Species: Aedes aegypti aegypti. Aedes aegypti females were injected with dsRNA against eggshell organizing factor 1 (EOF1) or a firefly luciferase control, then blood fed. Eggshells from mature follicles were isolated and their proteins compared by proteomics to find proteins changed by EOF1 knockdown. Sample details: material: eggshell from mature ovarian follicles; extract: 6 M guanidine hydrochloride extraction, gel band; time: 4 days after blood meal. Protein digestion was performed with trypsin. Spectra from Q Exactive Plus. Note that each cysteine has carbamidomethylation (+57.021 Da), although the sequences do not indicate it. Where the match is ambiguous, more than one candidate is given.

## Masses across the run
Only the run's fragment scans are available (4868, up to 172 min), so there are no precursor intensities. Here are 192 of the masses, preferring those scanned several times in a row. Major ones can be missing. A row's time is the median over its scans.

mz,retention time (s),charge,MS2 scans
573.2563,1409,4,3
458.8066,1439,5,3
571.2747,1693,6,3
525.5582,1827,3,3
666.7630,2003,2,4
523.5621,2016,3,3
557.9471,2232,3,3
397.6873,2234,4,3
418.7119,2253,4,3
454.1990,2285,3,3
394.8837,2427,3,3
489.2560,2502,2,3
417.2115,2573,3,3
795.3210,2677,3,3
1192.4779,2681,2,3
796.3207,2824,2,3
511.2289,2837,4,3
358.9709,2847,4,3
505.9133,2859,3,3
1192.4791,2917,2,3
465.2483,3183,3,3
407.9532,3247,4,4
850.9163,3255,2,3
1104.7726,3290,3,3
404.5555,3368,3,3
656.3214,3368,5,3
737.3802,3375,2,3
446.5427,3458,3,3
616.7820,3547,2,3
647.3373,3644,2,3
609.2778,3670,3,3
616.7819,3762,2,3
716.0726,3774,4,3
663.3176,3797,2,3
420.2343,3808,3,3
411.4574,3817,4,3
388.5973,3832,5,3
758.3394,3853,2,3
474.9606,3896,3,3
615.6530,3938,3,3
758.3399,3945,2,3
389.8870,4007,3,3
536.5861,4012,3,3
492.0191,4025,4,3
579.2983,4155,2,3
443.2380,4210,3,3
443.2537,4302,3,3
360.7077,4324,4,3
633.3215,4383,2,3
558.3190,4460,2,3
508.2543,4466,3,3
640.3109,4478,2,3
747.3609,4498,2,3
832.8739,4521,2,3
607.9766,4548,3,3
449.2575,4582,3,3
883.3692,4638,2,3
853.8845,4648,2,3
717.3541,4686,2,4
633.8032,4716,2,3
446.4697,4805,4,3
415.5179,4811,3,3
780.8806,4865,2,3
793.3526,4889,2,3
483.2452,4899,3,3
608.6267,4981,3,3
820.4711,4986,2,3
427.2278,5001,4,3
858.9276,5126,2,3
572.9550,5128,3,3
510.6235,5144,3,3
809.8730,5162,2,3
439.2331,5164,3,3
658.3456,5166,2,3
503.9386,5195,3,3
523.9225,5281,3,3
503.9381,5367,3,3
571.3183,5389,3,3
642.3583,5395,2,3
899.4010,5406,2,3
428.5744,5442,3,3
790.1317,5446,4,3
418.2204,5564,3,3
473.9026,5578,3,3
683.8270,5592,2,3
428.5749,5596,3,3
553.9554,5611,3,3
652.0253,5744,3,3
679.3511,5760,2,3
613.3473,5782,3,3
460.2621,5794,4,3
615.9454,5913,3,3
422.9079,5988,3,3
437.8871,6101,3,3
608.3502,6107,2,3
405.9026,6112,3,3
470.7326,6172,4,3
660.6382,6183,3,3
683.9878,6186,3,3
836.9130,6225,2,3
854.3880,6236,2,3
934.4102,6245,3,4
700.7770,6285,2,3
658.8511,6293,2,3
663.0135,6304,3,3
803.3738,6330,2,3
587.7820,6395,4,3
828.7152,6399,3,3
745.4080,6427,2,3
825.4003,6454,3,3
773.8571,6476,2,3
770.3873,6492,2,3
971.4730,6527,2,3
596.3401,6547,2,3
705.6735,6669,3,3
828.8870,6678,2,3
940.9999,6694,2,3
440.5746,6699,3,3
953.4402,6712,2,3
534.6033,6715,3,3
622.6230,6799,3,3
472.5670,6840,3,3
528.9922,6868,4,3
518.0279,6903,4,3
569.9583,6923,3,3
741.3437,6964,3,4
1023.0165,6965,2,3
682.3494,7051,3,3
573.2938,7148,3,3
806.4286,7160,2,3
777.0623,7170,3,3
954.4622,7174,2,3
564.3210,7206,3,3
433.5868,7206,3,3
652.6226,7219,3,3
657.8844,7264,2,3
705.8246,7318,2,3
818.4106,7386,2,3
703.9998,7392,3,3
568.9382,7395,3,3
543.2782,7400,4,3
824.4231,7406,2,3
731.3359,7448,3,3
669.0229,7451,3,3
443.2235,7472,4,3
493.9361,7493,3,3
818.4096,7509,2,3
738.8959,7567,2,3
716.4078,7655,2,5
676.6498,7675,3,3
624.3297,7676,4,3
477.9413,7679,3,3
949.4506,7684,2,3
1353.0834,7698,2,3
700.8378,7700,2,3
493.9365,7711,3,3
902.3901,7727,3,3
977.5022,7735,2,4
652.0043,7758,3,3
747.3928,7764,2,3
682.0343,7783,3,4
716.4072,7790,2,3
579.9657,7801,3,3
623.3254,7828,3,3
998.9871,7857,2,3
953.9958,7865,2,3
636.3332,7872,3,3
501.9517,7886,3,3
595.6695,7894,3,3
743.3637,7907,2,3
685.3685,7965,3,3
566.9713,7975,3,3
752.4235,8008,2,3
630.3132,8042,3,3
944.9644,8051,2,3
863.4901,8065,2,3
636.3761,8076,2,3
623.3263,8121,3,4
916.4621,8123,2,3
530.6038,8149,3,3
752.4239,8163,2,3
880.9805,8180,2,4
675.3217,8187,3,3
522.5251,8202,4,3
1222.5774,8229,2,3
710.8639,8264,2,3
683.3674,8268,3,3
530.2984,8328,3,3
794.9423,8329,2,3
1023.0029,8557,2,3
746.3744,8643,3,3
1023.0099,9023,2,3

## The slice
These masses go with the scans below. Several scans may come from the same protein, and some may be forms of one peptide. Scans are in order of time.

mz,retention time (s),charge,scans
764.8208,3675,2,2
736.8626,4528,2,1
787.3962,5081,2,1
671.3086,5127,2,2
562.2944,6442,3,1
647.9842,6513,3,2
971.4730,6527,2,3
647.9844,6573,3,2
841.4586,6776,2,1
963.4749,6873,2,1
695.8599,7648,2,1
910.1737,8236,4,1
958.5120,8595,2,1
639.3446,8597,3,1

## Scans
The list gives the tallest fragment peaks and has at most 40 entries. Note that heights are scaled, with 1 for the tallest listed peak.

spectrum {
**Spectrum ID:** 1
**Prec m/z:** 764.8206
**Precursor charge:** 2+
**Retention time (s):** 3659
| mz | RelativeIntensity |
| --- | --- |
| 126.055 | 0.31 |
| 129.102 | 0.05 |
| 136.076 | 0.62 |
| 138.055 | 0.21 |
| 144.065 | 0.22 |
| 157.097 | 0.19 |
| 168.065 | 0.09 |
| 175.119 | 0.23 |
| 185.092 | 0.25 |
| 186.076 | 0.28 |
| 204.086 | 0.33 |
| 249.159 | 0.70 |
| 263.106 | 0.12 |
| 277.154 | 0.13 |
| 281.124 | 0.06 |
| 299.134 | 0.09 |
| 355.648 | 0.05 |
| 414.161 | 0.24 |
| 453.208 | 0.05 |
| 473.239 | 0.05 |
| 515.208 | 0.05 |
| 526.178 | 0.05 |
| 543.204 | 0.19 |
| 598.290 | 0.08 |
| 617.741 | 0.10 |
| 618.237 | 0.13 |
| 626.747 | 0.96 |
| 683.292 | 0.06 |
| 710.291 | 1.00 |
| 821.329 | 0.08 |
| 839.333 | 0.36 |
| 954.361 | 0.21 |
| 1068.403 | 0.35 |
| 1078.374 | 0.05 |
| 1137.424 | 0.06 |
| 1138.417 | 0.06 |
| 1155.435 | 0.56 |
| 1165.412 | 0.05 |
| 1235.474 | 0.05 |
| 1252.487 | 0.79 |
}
Sequence: YLPSNDEPCYDR (confidence 99%)
From: Uncharacterized protein (5578352, A0A1S4F4X2)
Peak labels:
136.076	imm. Y
157.097	int. PS-CO
175.119	y1
185.092	int. PS
249.159	a2
277.154	b2
281.124	int. PSN-H2O
299.134	int. PSN
414.161	int. PSND
453.208	y3
543.204	int. PSNDE
617.741	y10-H2O++
618.237	y10-NH3++
626.747	y10++
683.292	y11++
710.291	y5
821.329	y6-H2O
839.333	y6
954.361	y7
1068.403	y8
1137.424	y9-H2O
1138.417	y9-NH3
1155.435	y9
1252.487	y10

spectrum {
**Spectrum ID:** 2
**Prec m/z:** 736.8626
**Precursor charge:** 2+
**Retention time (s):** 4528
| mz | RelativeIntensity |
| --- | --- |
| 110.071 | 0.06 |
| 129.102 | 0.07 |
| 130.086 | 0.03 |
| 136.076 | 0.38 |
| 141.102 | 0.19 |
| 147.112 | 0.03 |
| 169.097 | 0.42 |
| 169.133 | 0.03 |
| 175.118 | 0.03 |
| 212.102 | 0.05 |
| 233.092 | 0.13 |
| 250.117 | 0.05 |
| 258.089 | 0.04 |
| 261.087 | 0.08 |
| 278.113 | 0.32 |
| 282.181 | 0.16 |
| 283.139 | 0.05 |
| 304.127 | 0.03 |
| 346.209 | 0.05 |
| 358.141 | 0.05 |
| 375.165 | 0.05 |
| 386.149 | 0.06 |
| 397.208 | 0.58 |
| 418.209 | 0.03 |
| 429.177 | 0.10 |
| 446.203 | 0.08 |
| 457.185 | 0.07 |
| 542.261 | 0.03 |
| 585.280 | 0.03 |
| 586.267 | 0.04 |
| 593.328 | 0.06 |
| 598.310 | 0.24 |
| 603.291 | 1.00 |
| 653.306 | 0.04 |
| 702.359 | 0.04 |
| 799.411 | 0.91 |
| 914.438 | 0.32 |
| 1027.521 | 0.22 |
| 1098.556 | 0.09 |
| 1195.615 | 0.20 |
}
Sequence: YNPALDPVPCQAK (confidence 99%)
From: AAEL003315-PA (AaeL_AAEL003315, Q17FS2)
Peak labels:
129.102	y1-H2O
130.086	y1-NH3
136.076	imm. Y
141.102	int. PA-CO
147.112	y1
169.097	int. PA
212.102	int. NP
250.117	a2
258.089	int. PC
261.087	b2-NH3
278.113	b2
282.181	int. PAL
283.139	int. NPA
346.209	y3
358.141	b3-NH3
375.165	b3
386.149	int. PCQ
397.208	int. PALD
418.209	a4
429.177	b4-NH3
446.203	b4
457.185	int. PCQA
542.261	b5-NH3
586.267	y5-NH3
593.328	int. PALDPV
598.310	y11++
603.291	y5
653.306	int. PVPCQA
702.359	y6
799.411	y7
914.438	y8
1027.521	y9
1098.556	y10
1195.615	y11

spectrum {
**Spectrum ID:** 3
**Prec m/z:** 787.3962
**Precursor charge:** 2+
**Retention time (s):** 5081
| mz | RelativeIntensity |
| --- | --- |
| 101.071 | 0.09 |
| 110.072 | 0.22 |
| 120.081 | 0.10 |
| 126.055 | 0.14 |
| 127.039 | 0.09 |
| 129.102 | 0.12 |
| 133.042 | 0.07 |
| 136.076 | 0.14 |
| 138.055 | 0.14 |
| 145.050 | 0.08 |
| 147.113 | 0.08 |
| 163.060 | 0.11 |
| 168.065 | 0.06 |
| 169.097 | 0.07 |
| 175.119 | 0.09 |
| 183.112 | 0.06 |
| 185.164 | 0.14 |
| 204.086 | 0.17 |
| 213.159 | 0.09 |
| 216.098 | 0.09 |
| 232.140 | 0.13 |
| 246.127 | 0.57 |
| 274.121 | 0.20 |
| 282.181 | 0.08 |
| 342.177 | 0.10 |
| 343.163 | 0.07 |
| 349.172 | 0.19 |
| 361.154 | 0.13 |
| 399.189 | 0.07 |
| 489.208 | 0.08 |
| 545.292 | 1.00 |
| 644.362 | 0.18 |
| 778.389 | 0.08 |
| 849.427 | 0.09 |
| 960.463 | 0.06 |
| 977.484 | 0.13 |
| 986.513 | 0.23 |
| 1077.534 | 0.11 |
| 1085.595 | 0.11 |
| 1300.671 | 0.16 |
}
Sequence: CLSQVDQVVPVSDK (confidence 99%)
From: AAEL003315-PA (AaeL_AAEL003315, Q17FS2)
Peak labels:
101.071	imm. Q
129.102	y1-H2O
133.042	a1
147.113	y1
216.098	int. SQ
246.127	a2
274.121	b2
343.163	int. QVD
349.172	y3
361.154	b3
399.189	int. PVSD
489.208	b4
545.292	y5
644.362	y6
778.389	parent-H2O++
986.513	y9
1300.671	y12

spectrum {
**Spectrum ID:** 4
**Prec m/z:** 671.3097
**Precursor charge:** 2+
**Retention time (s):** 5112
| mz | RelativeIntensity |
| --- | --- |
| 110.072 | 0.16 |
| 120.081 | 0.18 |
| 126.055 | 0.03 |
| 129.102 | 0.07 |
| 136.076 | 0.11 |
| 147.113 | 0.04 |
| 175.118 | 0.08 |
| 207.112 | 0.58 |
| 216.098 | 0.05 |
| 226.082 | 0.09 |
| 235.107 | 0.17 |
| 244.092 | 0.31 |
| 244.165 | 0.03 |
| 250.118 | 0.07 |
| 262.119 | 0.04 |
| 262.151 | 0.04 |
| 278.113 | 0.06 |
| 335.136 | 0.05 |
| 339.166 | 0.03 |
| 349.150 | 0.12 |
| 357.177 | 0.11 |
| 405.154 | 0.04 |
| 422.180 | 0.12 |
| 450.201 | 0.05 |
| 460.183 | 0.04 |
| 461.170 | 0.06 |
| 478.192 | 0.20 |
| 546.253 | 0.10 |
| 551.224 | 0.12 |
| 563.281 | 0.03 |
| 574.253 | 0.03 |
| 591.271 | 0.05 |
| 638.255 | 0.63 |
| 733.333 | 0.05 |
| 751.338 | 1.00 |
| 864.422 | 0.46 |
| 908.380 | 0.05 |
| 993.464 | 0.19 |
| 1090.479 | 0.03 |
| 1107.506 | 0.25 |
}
Sequence: SFNEILSECSR (confidence 99%)
From: Uncharacterized protein (5578352, A0A1S4F4X2)
Peak labels:
120.081	imm. F
175.118	y1
207.112	a2
216.098	int. NE-CO
226.082	int. NE-H2O
235.107	b2
244.092	int. NE
262.119	int. FN
262.151	y2
339.166	int. NEI-H2O
349.150	b3
357.177	int. NEI
405.154	y3-NH3
422.180	y3
450.201	a4
460.183	b4-H2O
461.170	b4-NH3
478.192	b4
551.224	y4
563.281	a5
574.253	b5-NH3
591.271	b5
638.255	y5
733.333	y6-H2O
751.338	y6
864.422	y7
993.464	y8
1090.479	y9-NH3
1107.506	y9

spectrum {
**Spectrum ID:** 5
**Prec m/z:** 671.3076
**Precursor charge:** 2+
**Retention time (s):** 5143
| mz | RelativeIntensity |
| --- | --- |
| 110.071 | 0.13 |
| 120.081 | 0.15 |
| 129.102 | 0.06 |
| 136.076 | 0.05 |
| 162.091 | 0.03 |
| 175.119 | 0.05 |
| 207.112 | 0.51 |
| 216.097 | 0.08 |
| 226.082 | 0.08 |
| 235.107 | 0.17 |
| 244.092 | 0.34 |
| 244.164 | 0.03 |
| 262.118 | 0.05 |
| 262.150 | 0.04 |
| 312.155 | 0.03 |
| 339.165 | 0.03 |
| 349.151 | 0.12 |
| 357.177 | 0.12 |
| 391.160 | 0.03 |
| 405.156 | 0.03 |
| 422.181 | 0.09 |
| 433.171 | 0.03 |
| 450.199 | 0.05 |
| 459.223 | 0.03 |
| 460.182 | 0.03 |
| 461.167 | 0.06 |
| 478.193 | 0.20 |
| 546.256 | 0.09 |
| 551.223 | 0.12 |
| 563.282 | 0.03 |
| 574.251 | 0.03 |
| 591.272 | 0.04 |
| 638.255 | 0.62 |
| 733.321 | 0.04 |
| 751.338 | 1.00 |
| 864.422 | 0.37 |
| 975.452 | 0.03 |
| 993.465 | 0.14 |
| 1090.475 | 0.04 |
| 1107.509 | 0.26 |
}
Same precursor as scan 4. The peaks in common include scan 4's y2, y3, y4, y5, y6, y7, y8 and y9.
Sequence: SFNEILSECSR (confidence 99%)
From: Uncharacterized protein (5578352, A0A1S4F4X2)
Peak labels:
120.081	imm. F
175.119	y1
207.112	a2
216.097	int. NE-CO
226.082	int. NE-H2O
235.107	b2
244.092	int. NE
262.118	int. FN
262.150	y2
339.165	int. NEI-H2O
349.151	b3
357.177	int. NEI
391.160	int. FNE
405.156	y3-NH3
422.181	y3
450.199	a4
460.182	b4-H2O
461.167	b4-NH3
478.193	b4
551.223	y4
563.282	a5
574.251	b5-NH3
591.272	b5
638.255	y5
733.321	y6-H2O
751.338	y6
864.422	y7
975.452	y8-H2O
993.465	y8
1090.475	y9-NH3
1107.509	y9

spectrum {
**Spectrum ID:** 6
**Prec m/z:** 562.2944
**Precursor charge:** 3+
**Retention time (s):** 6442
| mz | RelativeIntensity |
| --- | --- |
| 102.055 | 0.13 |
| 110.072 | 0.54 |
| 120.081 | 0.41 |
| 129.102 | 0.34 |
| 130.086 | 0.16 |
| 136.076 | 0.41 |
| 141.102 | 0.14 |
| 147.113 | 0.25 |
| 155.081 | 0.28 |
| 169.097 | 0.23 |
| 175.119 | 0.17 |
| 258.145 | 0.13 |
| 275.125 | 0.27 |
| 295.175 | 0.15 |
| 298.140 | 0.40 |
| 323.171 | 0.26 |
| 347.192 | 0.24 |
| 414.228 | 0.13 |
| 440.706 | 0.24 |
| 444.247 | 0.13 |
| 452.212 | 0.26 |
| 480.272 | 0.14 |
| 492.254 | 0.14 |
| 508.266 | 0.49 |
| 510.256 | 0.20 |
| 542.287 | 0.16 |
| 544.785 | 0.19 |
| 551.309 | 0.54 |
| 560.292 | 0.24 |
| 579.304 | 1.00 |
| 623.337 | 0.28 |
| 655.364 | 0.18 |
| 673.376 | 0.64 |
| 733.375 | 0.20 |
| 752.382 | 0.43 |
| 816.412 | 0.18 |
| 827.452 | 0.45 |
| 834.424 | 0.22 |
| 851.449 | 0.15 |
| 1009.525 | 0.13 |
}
Sequence: RFGFAPGTVELYAEK (confidence 99%)
From: 40S ribosomal protein S3 (AaeL_AAEL008192, J9HFW1)
Peak labels:
102.055	imm. E
120.081	imm. F
129.102	y1-H2O
130.086	y1-NH3
136.076	imm. Y
141.102	int. AP-CO
147.113	y1
155.081	int. PG
169.097	int. AP
258.145	y2-H2O
347.192	y3
480.272	a4
508.266	b4
510.256	y4
544.785	y10-H2O++
551.309	a5
579.304	b5
623.337	y5
733.375	b7
752.382	y6
816.412	b8-H2O
834.424	b8
851.449	y7
1009.525	y9

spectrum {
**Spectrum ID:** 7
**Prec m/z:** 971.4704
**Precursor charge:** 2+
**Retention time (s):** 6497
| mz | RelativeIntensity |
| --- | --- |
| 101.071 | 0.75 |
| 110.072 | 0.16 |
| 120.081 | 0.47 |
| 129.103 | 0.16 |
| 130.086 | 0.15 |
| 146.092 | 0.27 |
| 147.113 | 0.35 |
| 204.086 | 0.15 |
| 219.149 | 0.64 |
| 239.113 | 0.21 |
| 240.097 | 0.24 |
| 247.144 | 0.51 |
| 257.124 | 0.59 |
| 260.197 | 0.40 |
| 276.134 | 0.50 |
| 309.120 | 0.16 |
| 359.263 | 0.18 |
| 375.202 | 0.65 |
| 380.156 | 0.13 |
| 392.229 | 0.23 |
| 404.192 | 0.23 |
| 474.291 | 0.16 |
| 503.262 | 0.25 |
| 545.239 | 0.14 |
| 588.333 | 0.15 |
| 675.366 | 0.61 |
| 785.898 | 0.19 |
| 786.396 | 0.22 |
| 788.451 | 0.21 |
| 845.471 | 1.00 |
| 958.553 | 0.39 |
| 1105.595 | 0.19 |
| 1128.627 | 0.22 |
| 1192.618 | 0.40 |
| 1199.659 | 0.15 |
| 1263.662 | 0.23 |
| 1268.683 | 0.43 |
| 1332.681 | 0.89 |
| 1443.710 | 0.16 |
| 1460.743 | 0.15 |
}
Sequence: VFQQCSSM(+15.99)LGLSNDVLK (confidence 99%)
From: AAEL003315-PA (AaeL_AAEL003315, Q17FS2)
Peak labels:
101.071	imm. Q
120.081	imm. F
129.103	y1-H2O
130.086	y1-NH3
147.113	y1
219.149	a2
247.144	b2
257.124	int. QQ
260.197	y2
276.134	int. FQ
359.263	y3
375.202	b3
404.192	int. FQQ
474.291	y4
503.262	b4
588.333	y5
675.366	y6
788.451	y7
845.471	y8
958.553	y9
1105.595	y10
1128.627	y11-CH4SO
1192.618	y11

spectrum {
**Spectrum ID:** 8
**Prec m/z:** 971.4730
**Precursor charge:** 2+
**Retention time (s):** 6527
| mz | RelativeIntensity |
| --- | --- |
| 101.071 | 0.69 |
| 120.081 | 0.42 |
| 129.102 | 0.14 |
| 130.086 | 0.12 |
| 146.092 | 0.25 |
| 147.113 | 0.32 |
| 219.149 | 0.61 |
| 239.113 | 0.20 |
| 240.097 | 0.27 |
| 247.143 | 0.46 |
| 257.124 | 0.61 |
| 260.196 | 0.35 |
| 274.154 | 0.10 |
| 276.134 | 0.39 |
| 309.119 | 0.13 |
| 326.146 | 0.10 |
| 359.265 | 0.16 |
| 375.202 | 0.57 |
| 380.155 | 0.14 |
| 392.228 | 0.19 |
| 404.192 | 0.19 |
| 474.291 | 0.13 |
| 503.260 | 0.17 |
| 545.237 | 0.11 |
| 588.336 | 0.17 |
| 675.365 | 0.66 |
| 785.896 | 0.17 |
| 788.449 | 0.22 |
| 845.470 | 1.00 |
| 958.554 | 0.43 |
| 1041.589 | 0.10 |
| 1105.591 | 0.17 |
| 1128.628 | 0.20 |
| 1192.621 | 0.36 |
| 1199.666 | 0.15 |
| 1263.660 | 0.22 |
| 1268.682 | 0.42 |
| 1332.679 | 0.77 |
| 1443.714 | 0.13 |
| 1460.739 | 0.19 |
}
Same precursor as scan 7. The peaks in common include that scan's y4, y5, y6, y7, y8, y9, y10 and y11.
Sequence: VFQQCSSM(+15.99)LGLSNDVLK (confidence 99%)
From: AAEL003315-PA (AaeL_AAEL003315, Q17FS2)
Peak labels:
101.071	imm. Q
120.081	imm. F
129.102	y1-H2O
130.086	y1-NH3
147.113	y1
219.149	a2
247.143	b2
257.124	int. QQ
260.196	y2
276.134	int. FQ
359.265	y3
375.202	b3
404.192	int. FQQ
474.291	y4
503.260	b4
588.336	y5
675.365	y6
788.449	y7
845.470	y8
958.554	y9
1041.589	y10-CH4SO
1105.591	y10
1128.628	y11-CH4SO
1192.621	y11

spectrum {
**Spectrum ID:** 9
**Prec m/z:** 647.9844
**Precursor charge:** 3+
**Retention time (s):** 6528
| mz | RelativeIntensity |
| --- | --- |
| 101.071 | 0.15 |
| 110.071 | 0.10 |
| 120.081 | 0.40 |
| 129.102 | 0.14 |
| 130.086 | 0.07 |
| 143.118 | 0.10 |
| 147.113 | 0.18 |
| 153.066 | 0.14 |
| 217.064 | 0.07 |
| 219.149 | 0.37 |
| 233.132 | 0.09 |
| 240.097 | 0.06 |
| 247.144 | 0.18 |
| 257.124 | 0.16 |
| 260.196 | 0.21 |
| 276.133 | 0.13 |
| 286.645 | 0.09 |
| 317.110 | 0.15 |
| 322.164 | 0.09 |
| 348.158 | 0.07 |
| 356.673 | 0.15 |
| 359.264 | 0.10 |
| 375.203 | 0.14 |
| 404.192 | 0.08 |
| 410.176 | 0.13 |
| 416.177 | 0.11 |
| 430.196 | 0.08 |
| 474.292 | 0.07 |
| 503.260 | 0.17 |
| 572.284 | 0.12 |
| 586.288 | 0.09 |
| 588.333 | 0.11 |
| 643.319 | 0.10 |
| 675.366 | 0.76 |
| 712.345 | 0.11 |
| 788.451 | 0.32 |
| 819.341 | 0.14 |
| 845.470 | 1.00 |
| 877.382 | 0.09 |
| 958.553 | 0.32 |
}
Same neutral mass as scan 8, at another charge and at about the same time. Shared peaks include that scan's y2, y3, y4, y5, y6, y7, y8 and y9.
Sequence: VFQQCSSM(+15.99)LGLSNDVLK (confidence 99%)
From: AAEL003315-PA (AaeL_AAEL003315, Q17FS2)
Peak labels:
101.071	imm. Q
120.081	imm. F
129.102	y1-H2O
130.086	y1-NH3
147.113	y1
219.149	a2
247.144	b2
257.124	int. QQ
260.196	y2
276.133	int. FQ
317.110	int. SND
348.158	int. SM(+15.99)L
359.264	y3
375.203	b3
404.192	int. FQQ
416.177	int. SNDV
430.196	int. LSND
474.292	y4
503.260	b4
588.333	y5
675.366	y6
788.451	y7
819.341	b7-H2O
845.470	y8
958.553	y9

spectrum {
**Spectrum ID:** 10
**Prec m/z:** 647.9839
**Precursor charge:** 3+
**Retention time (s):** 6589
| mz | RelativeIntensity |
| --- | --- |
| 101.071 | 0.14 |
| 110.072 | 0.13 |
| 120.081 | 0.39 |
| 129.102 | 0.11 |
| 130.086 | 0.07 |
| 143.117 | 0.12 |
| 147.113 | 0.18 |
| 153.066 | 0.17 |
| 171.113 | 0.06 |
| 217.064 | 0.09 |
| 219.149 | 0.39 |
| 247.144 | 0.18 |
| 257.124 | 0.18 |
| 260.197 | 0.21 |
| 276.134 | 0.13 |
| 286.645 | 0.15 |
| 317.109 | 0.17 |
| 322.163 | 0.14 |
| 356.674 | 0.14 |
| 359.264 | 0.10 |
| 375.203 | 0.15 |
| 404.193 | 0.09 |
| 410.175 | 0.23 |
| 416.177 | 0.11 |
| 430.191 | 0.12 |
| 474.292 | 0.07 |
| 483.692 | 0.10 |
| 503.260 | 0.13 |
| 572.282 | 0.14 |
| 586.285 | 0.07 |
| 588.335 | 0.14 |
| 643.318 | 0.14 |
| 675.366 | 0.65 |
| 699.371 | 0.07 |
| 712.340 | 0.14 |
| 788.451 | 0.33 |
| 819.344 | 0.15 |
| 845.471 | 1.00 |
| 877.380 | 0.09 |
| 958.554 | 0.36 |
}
Same precursor as scan 9. Recurring here: scan 9's y2, y3, y4, y5, y6, y7, y8 and y9.
Sequence: VFQQCSSM(+15.99)LGLSNDVLK (confidence 99%)
From: AAEL003315-PA (AaeL_AAEL003315, Q17FS2)
Peak labels:
101.071	imm. Q
120.081	imm. F
129.102	y1-H2O
130.086	y1-NH3
143.117	int. LG-CO
147.113	y1
171.113	int. LG
219.149	a2
247.144	b2
257.124	int. QQ
260.197	y2
276.134	int. FQ
317.109	int. SND
359.264	y3
375.203	b3
404.193	int. FQQ
416.177	int. SNDV
430.191	int. LSND
474.292	y4
503.260	b4
588.335	y5
675.366	y6
788.451	y7
819.344	b7-H2O
845.471	y8
958.554	y9

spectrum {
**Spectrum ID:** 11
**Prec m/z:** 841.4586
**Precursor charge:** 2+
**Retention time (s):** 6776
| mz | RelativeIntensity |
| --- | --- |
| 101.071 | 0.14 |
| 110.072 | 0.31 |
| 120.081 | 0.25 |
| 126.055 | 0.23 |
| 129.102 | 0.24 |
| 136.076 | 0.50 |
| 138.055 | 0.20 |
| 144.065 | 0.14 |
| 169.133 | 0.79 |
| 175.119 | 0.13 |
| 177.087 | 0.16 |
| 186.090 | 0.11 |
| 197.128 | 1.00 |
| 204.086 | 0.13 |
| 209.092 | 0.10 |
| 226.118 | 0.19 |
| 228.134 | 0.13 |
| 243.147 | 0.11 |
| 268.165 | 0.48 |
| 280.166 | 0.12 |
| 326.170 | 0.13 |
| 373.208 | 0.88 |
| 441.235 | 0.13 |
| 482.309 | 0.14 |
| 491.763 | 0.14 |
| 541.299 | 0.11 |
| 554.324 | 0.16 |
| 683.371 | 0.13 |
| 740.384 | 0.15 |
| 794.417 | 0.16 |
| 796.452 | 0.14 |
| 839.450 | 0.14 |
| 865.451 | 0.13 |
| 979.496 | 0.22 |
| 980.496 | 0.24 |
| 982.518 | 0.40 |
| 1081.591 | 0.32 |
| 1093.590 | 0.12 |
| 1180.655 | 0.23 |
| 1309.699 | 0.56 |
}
Sequence: NKPTLELGEVVEPVAS (confidence 90%)
From: 40S ribosomal protein S3 (AaeL_AAEL008192, J9HFW1)
Peak labels:
177.087	y2
226.118	b2-NH3
243.147	b2
268.165	int. PVA
326.170	int. VEP
373.208	y4
441.235	int. PTLE
491.763	b9++
541.299	b10++
554.324	b5
683.371	b6
796.452	b7
982.518	b9
1081.591	b10
1180.655	b11
1309.699	b12

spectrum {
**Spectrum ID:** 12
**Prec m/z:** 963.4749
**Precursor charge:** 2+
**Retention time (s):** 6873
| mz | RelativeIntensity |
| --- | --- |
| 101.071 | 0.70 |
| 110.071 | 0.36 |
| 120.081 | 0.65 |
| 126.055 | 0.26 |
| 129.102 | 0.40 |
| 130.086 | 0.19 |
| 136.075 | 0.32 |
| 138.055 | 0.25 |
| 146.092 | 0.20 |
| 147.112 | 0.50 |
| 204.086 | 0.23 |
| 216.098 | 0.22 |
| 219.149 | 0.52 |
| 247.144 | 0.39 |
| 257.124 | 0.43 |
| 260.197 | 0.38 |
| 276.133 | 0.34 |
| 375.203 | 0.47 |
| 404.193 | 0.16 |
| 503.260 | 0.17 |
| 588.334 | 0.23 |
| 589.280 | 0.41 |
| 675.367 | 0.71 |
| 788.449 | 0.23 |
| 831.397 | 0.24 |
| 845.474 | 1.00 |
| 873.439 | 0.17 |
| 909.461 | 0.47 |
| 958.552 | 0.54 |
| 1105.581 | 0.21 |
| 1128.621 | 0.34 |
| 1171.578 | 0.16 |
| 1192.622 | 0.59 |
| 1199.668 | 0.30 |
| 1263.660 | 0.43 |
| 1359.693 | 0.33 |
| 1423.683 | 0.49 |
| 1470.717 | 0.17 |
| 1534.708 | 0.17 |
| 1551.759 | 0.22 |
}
Relative to scan 7, the neutral mass is about 15.99 Da lighter. The peaks in common include scan 7's b4, y1, y2, y5, y6, y7, y8 and y9.
Sequence: VFQQCSSMLGLSNDVLK (confidence 99%)
From: AAEL003315-PA (AaeL_AAEL003315, Q17FS2)
Peak labels:
101.071	imm. Q
120.081	imm. F
129.102	y1-H2O
130.086	y1-NH3
147.112	y1
219.149	a2
247.144	b2
257.124	int. QQ
260.197	y2
276.133	int. FQ
375.203	b3
404.193	int. FQQ
503.260	b4
588.334	y5
675.367	y6
788.449	y7
831.397	y15-H2O++
845.474	y8
958.552	y9
1263.660	y12
1423.683	y13
1534.708	y14-NH3
1551.759	y14

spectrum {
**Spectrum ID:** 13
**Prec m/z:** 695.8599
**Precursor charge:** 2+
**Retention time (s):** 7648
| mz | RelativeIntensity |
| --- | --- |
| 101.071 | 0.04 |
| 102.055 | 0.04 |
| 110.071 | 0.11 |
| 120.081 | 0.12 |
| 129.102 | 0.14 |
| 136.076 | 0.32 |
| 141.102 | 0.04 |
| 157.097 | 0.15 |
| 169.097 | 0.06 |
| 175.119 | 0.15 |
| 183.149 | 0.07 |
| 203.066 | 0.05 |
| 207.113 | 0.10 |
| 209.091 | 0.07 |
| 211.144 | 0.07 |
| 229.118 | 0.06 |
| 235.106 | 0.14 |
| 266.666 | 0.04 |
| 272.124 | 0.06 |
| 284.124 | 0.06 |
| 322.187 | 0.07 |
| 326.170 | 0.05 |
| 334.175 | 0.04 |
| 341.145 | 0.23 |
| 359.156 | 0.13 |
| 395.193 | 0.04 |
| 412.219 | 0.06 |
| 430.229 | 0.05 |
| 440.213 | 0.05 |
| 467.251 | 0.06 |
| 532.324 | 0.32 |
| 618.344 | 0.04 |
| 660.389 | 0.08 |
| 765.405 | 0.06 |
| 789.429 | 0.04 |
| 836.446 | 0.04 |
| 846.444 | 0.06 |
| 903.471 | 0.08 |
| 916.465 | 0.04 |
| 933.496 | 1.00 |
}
Sequence: GVDSVPAFACLVR (confidence 99%)
From: AAEL003315-PA (AaeL_AAEL003315, Q17FS2)
Peak labels:
120.081	imm. F
129.102	a2
141.102	int. PA-CO
157.097	b2
169.097	int. PA
175.119	y1
203.066	int. DS
272.124	b3
341.145	b4-H2O
359.156	b4
440.213	b5-H2O
467.251	y8++
618.344	y5
765.405	y6
836.446	y7
916.465	y8-NH3
933.496	y8
Probably mixed in: YAVELYTNDNGGEQPLFR, 3+, precursor 696.00. Ions: b2 235.106, y2 322.187, b3 334.175, y4 532.324, y6 789.429, y7 846.444, y8 903.471

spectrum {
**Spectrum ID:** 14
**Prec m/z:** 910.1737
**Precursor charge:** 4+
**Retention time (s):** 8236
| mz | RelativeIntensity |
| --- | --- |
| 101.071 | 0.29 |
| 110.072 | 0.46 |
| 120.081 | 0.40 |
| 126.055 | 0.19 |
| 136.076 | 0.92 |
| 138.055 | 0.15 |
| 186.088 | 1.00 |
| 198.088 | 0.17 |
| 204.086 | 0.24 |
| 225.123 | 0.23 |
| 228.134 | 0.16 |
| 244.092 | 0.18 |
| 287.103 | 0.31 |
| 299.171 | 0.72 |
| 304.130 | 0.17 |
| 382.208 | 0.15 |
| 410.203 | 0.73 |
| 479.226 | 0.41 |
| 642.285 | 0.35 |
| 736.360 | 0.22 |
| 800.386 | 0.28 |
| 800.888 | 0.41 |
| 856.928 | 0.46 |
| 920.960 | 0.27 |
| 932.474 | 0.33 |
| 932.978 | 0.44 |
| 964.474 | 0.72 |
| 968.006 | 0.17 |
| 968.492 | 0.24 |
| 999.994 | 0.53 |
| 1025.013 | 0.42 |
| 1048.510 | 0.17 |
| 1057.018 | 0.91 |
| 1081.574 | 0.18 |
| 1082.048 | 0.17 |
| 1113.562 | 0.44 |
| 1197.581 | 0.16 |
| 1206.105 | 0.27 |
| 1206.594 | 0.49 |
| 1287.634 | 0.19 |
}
Sequence: QLGQCYADQYGQLNASQLQYRPM(+15.99)TNLQYNR (confidence 90%)
From: AAEL003315-PA (AaeL_AAEL003315, Q17FS2)
Peak labels:
101.071	a1
136.076	imm. Y
186.088	int. GQ
225.123	b2-NH3
228.134	int. LN
244.092	int. DQ
299.171	b3
410.203	b4-NH3
736.360	y11++
800.386	y12++
800.888	y12++ isotope
856.928	y13++
920.960	y14++
932.474	y15-CH4SO++
932.978	y15-CH4SO++ isotope
964.474	y15++
999.994	y16++
1025.013	y17-CH4SO++
1048.510	y17-NH3++
1057.018	y17++
1113.562	y18++
1197.581	y20-NH3++
1206.105	y20++
1287.634	y21++

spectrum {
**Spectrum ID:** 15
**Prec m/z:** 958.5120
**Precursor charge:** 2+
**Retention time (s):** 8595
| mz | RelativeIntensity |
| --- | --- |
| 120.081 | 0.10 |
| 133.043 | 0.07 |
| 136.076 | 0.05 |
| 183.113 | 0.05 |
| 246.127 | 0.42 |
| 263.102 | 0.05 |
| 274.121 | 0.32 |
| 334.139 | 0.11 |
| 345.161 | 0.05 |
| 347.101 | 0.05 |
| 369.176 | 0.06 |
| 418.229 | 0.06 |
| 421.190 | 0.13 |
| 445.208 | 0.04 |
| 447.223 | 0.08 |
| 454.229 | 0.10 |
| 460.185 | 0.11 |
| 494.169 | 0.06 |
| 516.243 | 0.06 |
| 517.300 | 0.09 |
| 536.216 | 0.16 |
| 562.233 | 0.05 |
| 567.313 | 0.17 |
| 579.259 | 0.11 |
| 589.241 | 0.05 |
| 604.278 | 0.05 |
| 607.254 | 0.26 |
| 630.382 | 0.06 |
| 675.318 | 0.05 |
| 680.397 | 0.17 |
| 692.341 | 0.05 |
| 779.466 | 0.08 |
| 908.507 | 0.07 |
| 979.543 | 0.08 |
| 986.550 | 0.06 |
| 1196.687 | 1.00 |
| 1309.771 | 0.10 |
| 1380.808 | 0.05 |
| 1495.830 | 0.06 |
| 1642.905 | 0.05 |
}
Sequence: CLFDAIPINELIVEAAK (confidence 99%)
From: AAEL008640-PA (AaeL_AAEL008640, Q16Y73)
Peak labels:
120.081	imm. F
133.043	a1
246.127	a2
263.102	int. FD
274.121	b2
334.139	int. FDA
418.229	y4
421.190	b3
447.223	int. LFDA
454.229	int. PINE
517.300	y5
536.216	b4
567.313	int. PINEL
579.259	a5
589.241	b5-H2O
607.254	b5
630.382	y6
680.397	int. PINELI
986.550	y9
1196.687	y11
1309.771	y12
1380.808	y13
1495.830	y14
1642.905	y15

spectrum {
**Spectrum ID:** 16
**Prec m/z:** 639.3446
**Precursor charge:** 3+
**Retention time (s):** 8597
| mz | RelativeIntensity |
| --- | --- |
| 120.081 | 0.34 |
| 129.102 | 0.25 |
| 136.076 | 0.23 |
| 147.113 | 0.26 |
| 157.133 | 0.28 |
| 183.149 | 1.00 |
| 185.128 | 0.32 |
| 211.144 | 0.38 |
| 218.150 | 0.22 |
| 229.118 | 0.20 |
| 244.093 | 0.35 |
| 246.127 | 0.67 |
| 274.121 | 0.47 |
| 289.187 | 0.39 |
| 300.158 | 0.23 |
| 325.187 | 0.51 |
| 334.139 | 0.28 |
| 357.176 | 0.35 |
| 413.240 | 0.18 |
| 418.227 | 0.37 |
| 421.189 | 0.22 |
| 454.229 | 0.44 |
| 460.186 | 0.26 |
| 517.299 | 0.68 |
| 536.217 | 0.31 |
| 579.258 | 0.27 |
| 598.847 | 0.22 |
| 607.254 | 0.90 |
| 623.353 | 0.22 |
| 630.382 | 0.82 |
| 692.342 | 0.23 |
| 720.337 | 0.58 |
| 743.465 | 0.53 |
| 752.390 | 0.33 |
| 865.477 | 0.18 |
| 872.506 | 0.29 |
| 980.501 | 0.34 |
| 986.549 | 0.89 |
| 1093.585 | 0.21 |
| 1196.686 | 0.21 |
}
Same neutral mass as scan 15, at another charge and at about the same time. Recurring here: that scan's b3, b4, b5, y4, y5, y6, y9 and y11.
Sequence: CLFDAIPINELIVEAAK (confidence 99%)
From: AAEL008640-PA (AaeL_AAEL008640, Q16Y73)
Peak labels:
120.081	imm. F
129.102	y1-H2O
147.113	y1
157.133	int. AI-CO
183.149	int. IP-CO
185.128	int. AI
211.144	int. IP
218.150	y2
229.118	int. VE
244.093	int. NE
246.127	a2
274.121	b2
289.187	y3
300.158	int. DAI
325.187	int. PIN
334.139	int. FDA
357.176	int. INE
413.240	int. IVEA
418.227	y4
421.189	b3
454.229	int. PINE
517.299	y5
536.217	b4
579.258	a5
598.847	y11++
607.254	b5
630.382	y6
692.342	a6
720.337	b6
743.465	y7
872.506	y8
986.549	y9
1196.686	y11

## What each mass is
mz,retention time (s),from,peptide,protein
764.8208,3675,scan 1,YLPSNDEPCYDR,Uncharacterized protein (A0A1S4F4X2)
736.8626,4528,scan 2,YNPALDPVPCQAK,AAEL003315-PA (Q17FS2)
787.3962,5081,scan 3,CLSQVDQVVPVSDK,AAEL003315-PA (Q17FS2)
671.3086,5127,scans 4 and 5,SFNEILSECSR,Uncharacterized protein (A0A1S4F4X2)
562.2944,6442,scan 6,RFGFAPGTVELYAEK,40S ribosomal protein S3 (J9HFW1)
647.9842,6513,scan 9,VFQQCSSM(+15.99)LGLSNDVLK,AAEL003315-PA (Q17FS2)
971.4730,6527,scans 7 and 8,VFQQCSSM(+15.99)LGLSNDVLK,AAEL003315-PA (Q17FS2)
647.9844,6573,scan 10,VFQQCSSM(+15.99)LGLSNDVLK,AAEL003315-PA (Q17FS2)
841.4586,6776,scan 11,NKPTLELGEVVEPVAS,40S ribosomal protein S3 (J9HFW1)
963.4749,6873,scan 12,VFQQCSSMLGLSNDVLK,AAEL003315-PA (Q17FS2)
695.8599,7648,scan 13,GVDSVPAFACLVR,AAEL003315-PA (Q17FS2)
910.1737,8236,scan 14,QLGQCYADQYGQLNASQLQYRPM(+15.99)TNLQYNR,AAEL003315-PA (Q17FS2)
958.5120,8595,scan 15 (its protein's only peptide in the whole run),CLFDAIPINELIVEAAK,AAEL008640-PA (Q16Y73) (rests on one peptide)
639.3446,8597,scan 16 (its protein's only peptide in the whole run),CLFDAIPINELIVEAAK,AAEL008640-PA (Q16Y73) (rests on one peptide)

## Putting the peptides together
- Scans 1, 4 and 5: 2 peptides of Uncharacterized protein (5578352, A0A1S4F4X2). These scans cover residues 46-68 of its 278 residues.
- Scans 2, 3, 7, 8, 9, 10, 12, 13 and 14: 5 peptides of AAEL003315-PA (AaeL_AAEL003315, Q17FS2). These scans cover residues 89-102, 108-154, 160-172 and 199-211 of its 269 residues.
- Scans 6 and 11: 2 peptides of 40S ribosomal protein S3 (AaeL_AAEL008192, J9HFW1). These scans cover residues 89-103 and 241-256 of its 256 residues.